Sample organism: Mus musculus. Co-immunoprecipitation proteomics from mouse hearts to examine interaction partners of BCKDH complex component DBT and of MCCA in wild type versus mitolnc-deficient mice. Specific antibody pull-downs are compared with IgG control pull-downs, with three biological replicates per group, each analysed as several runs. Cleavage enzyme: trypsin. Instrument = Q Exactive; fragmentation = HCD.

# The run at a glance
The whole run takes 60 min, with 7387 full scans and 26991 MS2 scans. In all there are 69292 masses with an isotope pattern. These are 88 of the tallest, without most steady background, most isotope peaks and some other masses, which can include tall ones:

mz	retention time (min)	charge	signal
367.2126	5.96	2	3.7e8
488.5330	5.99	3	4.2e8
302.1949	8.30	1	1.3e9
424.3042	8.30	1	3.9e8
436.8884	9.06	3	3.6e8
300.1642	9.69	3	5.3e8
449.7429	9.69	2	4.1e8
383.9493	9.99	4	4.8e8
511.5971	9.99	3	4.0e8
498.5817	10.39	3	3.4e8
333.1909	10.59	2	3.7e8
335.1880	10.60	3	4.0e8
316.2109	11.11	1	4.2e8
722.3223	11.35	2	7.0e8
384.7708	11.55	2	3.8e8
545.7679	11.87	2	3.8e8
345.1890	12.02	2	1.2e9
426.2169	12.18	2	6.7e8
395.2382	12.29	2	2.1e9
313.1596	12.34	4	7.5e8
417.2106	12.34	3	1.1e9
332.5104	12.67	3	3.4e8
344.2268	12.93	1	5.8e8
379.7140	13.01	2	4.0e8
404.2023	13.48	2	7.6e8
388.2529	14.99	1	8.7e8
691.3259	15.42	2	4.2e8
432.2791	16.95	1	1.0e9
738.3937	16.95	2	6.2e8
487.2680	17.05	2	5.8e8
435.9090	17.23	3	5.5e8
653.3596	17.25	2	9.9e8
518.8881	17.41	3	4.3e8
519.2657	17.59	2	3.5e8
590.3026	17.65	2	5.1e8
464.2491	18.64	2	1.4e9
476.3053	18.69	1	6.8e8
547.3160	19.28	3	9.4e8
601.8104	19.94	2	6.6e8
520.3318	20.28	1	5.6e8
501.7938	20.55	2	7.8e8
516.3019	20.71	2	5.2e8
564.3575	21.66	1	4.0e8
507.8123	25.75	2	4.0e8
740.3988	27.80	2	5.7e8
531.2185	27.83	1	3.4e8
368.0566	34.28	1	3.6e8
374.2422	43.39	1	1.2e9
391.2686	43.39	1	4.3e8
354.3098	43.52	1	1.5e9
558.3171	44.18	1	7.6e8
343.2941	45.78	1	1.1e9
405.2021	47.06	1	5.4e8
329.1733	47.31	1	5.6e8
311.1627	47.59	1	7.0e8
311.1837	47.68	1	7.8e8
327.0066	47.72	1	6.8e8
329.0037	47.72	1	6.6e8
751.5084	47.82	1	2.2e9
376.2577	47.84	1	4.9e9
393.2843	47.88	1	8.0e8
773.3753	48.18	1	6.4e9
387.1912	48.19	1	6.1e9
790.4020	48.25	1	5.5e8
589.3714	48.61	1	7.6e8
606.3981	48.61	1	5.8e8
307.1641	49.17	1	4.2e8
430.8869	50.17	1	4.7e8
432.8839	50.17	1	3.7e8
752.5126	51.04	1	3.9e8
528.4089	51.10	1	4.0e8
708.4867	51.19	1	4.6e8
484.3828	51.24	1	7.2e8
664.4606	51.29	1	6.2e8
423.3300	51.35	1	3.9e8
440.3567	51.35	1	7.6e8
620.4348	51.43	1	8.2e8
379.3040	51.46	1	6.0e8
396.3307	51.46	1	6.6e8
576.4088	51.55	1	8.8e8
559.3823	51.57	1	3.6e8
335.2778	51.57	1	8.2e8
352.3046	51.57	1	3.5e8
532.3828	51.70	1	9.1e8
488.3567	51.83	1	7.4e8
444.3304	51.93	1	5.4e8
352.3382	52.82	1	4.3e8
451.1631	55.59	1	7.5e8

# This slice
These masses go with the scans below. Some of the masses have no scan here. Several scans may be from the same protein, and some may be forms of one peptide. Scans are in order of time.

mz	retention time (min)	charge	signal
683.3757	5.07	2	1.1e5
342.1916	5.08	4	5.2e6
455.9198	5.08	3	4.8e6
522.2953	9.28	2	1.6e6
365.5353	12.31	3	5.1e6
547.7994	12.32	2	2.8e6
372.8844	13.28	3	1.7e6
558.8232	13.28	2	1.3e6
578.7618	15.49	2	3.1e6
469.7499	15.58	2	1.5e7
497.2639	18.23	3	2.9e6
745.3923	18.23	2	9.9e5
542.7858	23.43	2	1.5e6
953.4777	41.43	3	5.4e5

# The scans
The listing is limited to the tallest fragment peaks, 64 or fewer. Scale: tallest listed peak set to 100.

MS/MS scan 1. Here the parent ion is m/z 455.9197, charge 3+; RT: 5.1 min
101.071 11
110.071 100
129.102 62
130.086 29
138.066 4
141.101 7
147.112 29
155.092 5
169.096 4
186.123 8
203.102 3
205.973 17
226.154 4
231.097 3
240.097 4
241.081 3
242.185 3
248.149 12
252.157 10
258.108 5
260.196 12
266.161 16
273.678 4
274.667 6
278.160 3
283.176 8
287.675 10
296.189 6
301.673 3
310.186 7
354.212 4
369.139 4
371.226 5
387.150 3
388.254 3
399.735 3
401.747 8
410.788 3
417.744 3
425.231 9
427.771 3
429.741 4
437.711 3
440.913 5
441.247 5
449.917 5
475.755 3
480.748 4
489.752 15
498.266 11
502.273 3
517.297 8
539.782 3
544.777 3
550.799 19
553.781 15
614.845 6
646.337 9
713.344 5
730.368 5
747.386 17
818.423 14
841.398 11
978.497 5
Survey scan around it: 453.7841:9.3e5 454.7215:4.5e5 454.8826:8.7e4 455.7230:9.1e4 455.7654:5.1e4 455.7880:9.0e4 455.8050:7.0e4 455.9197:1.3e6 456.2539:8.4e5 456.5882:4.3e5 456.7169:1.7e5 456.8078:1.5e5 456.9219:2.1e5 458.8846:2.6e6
Plausible peptides:
- HQLPLPYEQLK (0.95)
Source protein: MAD2L1-binding protein (Mad2l1bp, Q9DCX1)
Peaks accounted for: 110.071 imm. H | 129.102 y1-H2O | 147.112 y1 | 130.086 y1-NH3 | 489.752 b8(2+) | 553.781 b9(2+) | 260.196 y2 | 101.071 imm. Q | 425.231 b7(2+) | 517.297 y4 | 614.845 y10(2+) | 978.497 b8 | 371.226 y3-NH3 | 449.917 precursor-H2O(3+) | 480.748 b8-H2O(2+) | 544.777 b9-H2O(2+) | 388.254 y3 | 242.185 y2-H2O

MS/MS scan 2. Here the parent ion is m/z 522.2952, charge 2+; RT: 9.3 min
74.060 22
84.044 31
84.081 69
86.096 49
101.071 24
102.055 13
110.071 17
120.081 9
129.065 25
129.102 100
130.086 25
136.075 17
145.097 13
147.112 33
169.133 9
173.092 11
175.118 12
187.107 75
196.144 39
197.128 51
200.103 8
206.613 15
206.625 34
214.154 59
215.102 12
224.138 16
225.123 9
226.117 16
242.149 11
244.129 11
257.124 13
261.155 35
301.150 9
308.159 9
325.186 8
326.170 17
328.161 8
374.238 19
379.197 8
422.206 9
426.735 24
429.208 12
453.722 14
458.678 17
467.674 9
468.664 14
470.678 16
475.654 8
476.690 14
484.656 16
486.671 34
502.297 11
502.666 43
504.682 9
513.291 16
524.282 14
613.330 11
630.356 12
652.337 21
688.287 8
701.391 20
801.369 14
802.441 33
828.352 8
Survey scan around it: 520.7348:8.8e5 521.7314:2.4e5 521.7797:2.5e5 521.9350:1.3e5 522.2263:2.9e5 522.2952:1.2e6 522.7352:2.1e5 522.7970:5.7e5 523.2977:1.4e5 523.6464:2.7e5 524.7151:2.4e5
Plausible peptides:
- QITAQQINK (0.99)
Source protein: Regulator of nonsense transcripts 1 (Upf1, Q9EPU0)
Peaks accounted for: 129.102 y1-H2O | 84.081 imm. K-NH3 | 214.154 a2 | 86.096 imm. L/I | 261.155 y2 | 147.112 y1 | 802.441 y7 | 84.044 imm. Q-NH3 | 130.086 y1-NH3 | 101.071 a1 | 74.060 imm. T | 652.337 b6-H2O | 701.391 y6 | 374.238 y3 | 326.170 b3-NH3 | 513.291 precursor-H2O(2+) | 224.138 b2-H2O | 524.282 b5-H2O | 429.208 int TAQQ | 630.356 y5 | 502.297 y4 | 244.129 y2-NH3 | 242.149 b2 | 613.330 y5-NH3 | 225.123 b2-NH3 | 301.150 int TAQ | 328.161 int AQQ | 325.186 b3-H2O

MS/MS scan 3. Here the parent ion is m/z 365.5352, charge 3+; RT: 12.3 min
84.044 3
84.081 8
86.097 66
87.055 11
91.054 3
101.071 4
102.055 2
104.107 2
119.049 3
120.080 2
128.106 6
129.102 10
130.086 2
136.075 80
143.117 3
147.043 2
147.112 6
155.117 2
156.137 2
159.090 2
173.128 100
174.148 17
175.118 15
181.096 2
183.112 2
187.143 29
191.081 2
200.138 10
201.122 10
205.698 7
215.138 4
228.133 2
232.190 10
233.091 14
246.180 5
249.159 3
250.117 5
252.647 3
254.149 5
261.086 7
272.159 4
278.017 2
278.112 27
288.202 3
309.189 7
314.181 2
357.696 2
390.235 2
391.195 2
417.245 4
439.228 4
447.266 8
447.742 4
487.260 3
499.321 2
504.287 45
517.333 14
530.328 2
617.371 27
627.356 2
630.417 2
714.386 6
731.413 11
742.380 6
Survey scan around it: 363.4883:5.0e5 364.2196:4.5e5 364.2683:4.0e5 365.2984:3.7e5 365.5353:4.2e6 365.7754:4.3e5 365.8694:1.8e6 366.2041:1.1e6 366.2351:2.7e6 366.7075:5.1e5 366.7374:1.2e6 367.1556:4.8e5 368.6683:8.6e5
Plausible peptides:
- SLYNLGGSKR (0.99)
Source protein: Keratin, type II cytoskeletal 5 (KRT5, P13647, Homo sapiens) (or a close relative), a common contaminant
Peaks accounted for: 173.128 a2 | 136.075 imm. Y | 86.097 imm. L/I | 504.287 y5 | 617.371 y6 | 278.112 int YN | 175.118 y1 | 87.055 imm. N | 731.413 y7 | 200.138 int NL-CO | 201.122 b2 | 447.266 y4 | 84.081 imm. K-NH3 | 309.189 y6(2+) | 714.386 y7-NH3 | 250.117 int YN-CO | 447.742 y8(2+) | 439.228 y8-NH3(2+) | 252.647 y5(2+) | 487.260 y5-NH3 | 357.696 y7-NH3(2+) | 228.133 int NL | 183.112 b2-H2O | 391.195 int LYN

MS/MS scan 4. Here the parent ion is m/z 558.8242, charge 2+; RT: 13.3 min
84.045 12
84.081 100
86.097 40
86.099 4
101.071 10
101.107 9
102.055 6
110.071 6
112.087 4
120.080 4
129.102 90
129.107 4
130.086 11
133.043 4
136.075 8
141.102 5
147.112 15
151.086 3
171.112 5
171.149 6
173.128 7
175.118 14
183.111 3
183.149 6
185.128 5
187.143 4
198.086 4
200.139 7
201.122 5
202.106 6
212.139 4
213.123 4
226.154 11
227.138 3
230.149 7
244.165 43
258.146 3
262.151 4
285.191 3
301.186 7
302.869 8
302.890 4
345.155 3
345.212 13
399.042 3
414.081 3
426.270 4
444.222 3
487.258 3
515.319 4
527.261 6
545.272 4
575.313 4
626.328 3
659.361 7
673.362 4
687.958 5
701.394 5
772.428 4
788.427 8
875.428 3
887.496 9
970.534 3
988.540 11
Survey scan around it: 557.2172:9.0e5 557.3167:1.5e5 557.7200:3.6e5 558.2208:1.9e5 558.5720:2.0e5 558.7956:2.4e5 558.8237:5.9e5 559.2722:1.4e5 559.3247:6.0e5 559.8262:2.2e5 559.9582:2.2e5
Plausible peptides:
- KTVSWAVTPK (0.99)
Source protein: Pregnancy zone protein (Pzp, Q61838)
Peaks accounted for: 84.081 imm. K-NH3 | 129.102 y1-H2O | 244.165 y2 | 147.112 y1 | 345.212 y3 | 226.154 y2-H2O | 130.086 y1-NH3 | 988.540 y9 | 887.496 y8 | 101.107 a1 | 788.427 y7 | 230.149 b2 | 701.394 y6 | 515.319 y5 | 426.270 y4-H2O | 772.428 b7 | 673.362 b6 | 212.139 b2-H2O | 213.123 b2-NH3 | 970.534 b9 | 227.138 y2-NH3 | 444.222 int VSWA | 345.155 int SWA

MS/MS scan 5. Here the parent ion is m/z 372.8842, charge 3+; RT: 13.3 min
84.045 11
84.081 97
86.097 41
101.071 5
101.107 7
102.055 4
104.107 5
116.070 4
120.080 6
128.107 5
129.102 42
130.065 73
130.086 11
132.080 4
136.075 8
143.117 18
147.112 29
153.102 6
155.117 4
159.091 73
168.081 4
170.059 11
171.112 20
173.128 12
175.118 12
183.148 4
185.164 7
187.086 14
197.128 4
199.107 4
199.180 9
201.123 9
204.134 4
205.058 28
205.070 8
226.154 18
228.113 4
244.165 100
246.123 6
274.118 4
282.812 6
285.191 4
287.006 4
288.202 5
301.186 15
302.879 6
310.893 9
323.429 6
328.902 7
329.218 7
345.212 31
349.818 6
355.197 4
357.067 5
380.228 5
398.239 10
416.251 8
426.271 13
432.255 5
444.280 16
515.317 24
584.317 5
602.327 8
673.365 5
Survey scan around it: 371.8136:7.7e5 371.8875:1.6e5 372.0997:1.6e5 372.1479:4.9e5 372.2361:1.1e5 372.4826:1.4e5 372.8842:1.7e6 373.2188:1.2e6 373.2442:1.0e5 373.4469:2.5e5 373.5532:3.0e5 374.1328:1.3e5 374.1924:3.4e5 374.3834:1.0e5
The same neutral mass as scan 4, in a different charge state and at about the same time. Shared peaks include scan 4's b6, y1, y2, y3 and y5.
Plausible peptides:
- KTVSWAVTPK (0.99)
Source protein: Pregnancy zone protein (Pzp, Q61838)
Peaks accounted for: 244.165 y2 | 84.081 imm. K-NH3 | 159.091 imm. W | 129.102 y1-H2O | 345.212 y3 | 147.112 y1 | 515.317 y5 | 226.154 y2-H2O | 444.280 y4 | 426.271 y4-H2O | 130.086 y1-NH3 | 398.239 b4-H2O | 602.327 b5 | 416.251 b4 | 101.107 a1 | 329.218 b3 | 584.317 b5-H2O | 673.365 b6

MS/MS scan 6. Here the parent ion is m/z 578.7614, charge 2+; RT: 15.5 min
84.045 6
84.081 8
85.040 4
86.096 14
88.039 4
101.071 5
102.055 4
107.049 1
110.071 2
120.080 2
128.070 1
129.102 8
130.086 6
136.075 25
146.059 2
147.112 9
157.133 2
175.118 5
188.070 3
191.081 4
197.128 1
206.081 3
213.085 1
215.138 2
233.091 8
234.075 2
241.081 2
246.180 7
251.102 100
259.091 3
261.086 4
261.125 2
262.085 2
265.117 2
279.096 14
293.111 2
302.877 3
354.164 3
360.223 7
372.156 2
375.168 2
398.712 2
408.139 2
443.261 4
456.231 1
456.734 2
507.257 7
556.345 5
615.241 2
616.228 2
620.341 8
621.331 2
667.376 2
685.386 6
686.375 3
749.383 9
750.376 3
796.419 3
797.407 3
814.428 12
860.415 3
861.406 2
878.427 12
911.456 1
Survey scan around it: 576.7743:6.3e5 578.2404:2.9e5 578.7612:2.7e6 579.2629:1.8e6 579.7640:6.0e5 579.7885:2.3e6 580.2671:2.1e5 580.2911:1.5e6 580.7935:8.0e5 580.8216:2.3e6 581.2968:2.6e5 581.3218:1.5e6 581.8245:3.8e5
Plausible peptides: no reliable match

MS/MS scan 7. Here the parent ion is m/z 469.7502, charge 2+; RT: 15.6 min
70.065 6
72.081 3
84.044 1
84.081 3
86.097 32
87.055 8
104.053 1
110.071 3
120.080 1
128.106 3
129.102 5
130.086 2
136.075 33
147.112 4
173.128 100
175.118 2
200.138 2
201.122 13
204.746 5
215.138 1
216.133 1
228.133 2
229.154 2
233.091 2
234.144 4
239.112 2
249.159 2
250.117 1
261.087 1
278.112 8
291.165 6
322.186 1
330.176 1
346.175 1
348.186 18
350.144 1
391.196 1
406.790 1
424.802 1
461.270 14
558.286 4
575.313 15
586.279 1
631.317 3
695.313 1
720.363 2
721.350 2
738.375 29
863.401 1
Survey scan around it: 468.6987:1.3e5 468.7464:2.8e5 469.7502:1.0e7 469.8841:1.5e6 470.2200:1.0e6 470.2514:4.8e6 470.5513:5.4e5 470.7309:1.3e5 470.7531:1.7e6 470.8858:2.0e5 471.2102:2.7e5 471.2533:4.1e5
Compared with scan 3, this peptide measures about 156.10 Da lighter. Shared peaks include that scan's b2. Shifted by that mass: that scan's y4 to 291.165 (y3 here), y5 to 348.186 (y4 here), y6 to 461.270 (y5 here), y7 to 575.313 (y6 here).
Plausible peptides:
- SLYNLGGSK (0.99)
Source protein: Keratin, type II cytoskeletal 5 (KRT5, P13647, Homo sapiens) (or a close relative), a common contaminant
Peaks accounted for: 173.128 a2 | 136.075 imm. Y | 86.097 imm. L/I | 738.375 y7 | 348.186 y4 | 575.313 y6 | 461.270 y5 | 201.122 b2 | 278.112 int YN | 87.055 imm. N | 291.165 y3 | 129.102 y1-H2O | 558.286 y6-NH3 | 147.112 y1 | 234.144 y2 | 84.081 imm. K-NH3 | 228.133 int NL | 721.350 y7-NH3 | 130.086 y1-NH3 | 720.363 y7-H2O | 200.138 int NL-CO | 216.133 y2-H2O | 391.196 int LYN | 346.175 b3-H2O | 330.176 y4-H2O | 250.117 int YN-CO

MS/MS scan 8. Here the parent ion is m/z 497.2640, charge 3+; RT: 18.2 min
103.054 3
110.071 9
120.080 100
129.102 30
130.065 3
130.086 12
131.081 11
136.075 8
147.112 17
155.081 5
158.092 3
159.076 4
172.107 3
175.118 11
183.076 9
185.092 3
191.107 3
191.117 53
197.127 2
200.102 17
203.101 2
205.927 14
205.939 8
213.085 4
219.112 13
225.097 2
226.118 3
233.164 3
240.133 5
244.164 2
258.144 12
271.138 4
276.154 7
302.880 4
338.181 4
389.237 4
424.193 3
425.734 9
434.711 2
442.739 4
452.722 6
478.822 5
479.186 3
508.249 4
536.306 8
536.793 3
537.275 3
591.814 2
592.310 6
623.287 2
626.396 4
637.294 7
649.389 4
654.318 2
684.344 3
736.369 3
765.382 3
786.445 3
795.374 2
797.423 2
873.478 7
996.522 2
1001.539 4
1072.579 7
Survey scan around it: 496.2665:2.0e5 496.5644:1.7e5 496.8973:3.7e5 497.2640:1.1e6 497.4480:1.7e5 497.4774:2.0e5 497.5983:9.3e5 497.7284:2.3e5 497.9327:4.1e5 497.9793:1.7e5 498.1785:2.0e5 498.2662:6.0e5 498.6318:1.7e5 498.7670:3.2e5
Plausible peptides:
- AFAQAQSHIFIEK (0.99)
Source protein: Pregnancy zone protein (Pzp, Q61838)
Peaks accounted for: 120.080 imm. F | 191.117 a2 | 129.102 y1-H2O | 147.112 y1 | 200.102 int AQ | 219.112 b2 | 130.086 y1-NH3 | 258.144 y2-H2O | 110.071 imm. H | 536.306 y4 | 1072.579 y9 | 276.154 y2 | 873.478 y7 | 592.310 y10-NH3(2+) | 389.237 y3 | 338.181 int SHI | 1001.539 y8 | 271.138 int AQA | 649.389 y5 | 172.107 int AQ-CO | 424.193 int AQSH | 786.445 y6 | 536.793 y9(2+) | 591.814 y10-H2O(2+) | 225.097 int SH

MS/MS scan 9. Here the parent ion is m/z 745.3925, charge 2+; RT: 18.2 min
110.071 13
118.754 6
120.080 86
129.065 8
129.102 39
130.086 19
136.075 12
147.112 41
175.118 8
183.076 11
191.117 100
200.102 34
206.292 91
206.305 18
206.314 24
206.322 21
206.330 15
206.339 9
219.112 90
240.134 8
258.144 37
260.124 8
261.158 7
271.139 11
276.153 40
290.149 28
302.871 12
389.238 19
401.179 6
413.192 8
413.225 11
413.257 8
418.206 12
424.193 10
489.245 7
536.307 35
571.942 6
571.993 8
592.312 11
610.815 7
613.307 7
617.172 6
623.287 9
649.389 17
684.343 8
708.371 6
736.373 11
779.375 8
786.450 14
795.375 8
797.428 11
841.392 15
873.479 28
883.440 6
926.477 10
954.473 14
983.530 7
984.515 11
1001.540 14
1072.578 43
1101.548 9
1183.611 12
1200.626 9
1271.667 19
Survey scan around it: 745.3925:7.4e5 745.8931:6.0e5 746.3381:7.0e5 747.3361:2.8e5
Same neutral mass as scan 8, at another charge and at about the same time. The peaks in common include scan 8's y2, y3, y4, y5, y6, y7, y8 and y9.
Plausible peptides:
- AFAQAQSHIFIEK (0.99)
Source protein: Pregnancy zone protein (Pzp, Q61838)
Peaks accounted for: 191.117 a2 | 219.112 b2 | 120.080 imm. F | 1072.578 y9 | 147.112 y1 | 276.153 y2 | 129.102 y1-H2O | 258.144 y2-H2O | 536.307 y4 | 200.102 int AQ | 290.149 b3 | 873.479 y7 | 130.086 y1-NH3 | 389.238 y3 | 1271.667 y11 | 649.389 y5 | 841.392 b8 | 954.473 b9 | 1001.540 y8 | 786.450 y6 | 110.071 imm. H | 1183.611 y10-NH3 | 418.206 b4 | 984.515 y8-NH3 | 271.139 int AQA | 592.312 y10-NH3(2+) | 424.193 int AQSH | 926.477 a9 | 1101.548 b10 | 1200.626 y10 | 983.530 y8-H2O | 261.158 int IF | 489.245 b5 | 401.179 b4-NH3

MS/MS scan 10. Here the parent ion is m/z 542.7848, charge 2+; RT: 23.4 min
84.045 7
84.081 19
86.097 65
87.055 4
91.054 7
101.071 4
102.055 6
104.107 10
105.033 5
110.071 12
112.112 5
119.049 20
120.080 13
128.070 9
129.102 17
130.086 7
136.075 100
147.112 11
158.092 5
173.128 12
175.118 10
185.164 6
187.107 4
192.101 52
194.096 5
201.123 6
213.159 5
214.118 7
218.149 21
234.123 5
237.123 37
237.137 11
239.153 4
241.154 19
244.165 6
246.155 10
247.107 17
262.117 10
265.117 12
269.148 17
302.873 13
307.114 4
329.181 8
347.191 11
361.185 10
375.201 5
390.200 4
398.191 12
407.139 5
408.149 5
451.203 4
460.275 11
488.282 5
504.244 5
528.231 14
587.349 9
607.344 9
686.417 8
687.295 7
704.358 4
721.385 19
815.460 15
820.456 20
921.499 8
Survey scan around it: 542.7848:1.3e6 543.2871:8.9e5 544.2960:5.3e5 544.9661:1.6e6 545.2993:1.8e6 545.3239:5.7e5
Plausible peptides:
- YTVNFLEAK (0.99)
Source protein: Histone-arginine methyltransferase CARM1 (Carm1, Q9WVG6)
Peaks accounted for: 136.075 imm. Y | 86.097 imm. L/I | 237.123 a2 | 218.149 y2 | 820.456 y7 | 721.385 y6 | 84.081 imm. K-NH3 | 129.102 y1-H2O | 247.107 b2-H2O | 120.080 imm. F | 265.117 b2 | 147.112 y1 | 347.191 y3 | 460.275 y4 | 361.185 int VNF | 262.117 int NF | 607.344 y5 | 329.181 y3-H2O | 921.499 y8 | 84.045 imm. E-H2O | 214.118 int VN | 130.086 y1-NH3 | 102.055 imm. E | 201.123 y2-NH3 | 375.201 int NFL | 504.244 int NFLE | 234.123 int NF-CO | 704.358 y6-NH3 | 87.055 imm. N | 390.200 int FLE

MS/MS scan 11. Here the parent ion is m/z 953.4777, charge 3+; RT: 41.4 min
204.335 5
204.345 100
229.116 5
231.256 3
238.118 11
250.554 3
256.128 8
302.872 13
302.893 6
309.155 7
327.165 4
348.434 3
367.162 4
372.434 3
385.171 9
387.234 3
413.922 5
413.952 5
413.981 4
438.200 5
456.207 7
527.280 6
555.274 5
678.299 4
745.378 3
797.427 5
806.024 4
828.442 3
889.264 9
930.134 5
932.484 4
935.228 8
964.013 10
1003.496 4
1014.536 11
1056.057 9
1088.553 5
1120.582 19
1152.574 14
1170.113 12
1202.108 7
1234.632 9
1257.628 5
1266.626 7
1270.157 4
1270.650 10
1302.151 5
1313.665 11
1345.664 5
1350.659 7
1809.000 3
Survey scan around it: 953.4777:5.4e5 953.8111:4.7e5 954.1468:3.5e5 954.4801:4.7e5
Plausible peptides:
- APSAEVEM[Oxidation]TAYVLLAYLTSESSRPTR (0.90)
Source protein: Pregnancy zone protein (Pzp, Q61838)
Peaks accounted for: 1120.582 y20-CH4SO(2+) | 1152.574 y20(2+) | 1170.113 y21-CH4SO(2+) | 1014.536 y18(2+) | 1313.665 y24-CH4SO(2+) | 238.118 b3-H2O | 964.013 y17(2+) | 1270.650 y23-CH4SO(2+) M+1 | 385.171 int PSAE | 1234.632 y22-CH4SO(2+) | 256.128 b3 | 456.207 b5 | 1202.108 y21(2+) | 1266.626 y22(2+) | 1350.659 y12-NH3 | 309.155 b4-H2O | 527.280 a6 | 438.200 b5-H2O | 1257.628 y22-H2O(2+) | 1302.151 y23(2+) | 555.274 b6 | 797.427 y14(2+) | 1345.664 y24(2+) | 327.165 b4 | 1270.157 y23-CH4SO(2+)

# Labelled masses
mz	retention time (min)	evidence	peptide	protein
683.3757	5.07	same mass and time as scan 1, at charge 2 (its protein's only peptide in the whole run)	HQLPLPYEQLK	Mad2l1bp (rests on one peptide)
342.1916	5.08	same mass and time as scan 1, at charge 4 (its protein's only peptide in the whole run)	HQLPLPYEQLK	Mad2l1bp (rests on one peptide)
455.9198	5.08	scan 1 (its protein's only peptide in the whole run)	HQLPLPYEQLK	Mad2l1bp (rests on one peptide)
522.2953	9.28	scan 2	QITAQQINK	Upf1
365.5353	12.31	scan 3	SLYNLGGSKR	KRT5 of Homo sapiens (or a close relative), a contaminant
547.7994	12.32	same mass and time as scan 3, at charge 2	SLYNLGGSKR	KRT5 of Homo sapiens (or a close relative), a contaminant
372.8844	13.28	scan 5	KTVSWAVTPK	Pzp
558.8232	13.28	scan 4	KTVSWAVTPK	Pzp
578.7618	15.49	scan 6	unassigned	-
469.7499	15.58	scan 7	SLYNLGGSK	KRT5 of Homo sapiens (or a close relative), a contaminant
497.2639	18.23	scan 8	AFAQAQSHIFIEK	Pzp
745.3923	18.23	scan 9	AFAQAQSHIFIEK	Pzp
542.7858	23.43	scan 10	YTVNFLEAK	Carm1
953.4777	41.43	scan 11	APSAEVEM[Oxidation]TAYVLLAYLTSESSRPTR	Pzp

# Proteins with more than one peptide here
- Scans 3 and 7: 2 peptides of Keratin, type II cytoskeletal 5 (KRT5, P13647, Homo sapiens), a common contaminant. These scans cover residues 64-73 of its 590 residues.
- Scans 4, 5, 8, 9 and 11: 3 peptides of Pregnancy zone protein (Pzp, Q61838). These scans cover residues 866-875, 1061-1073 and 1214-1239 of its 1495 residues.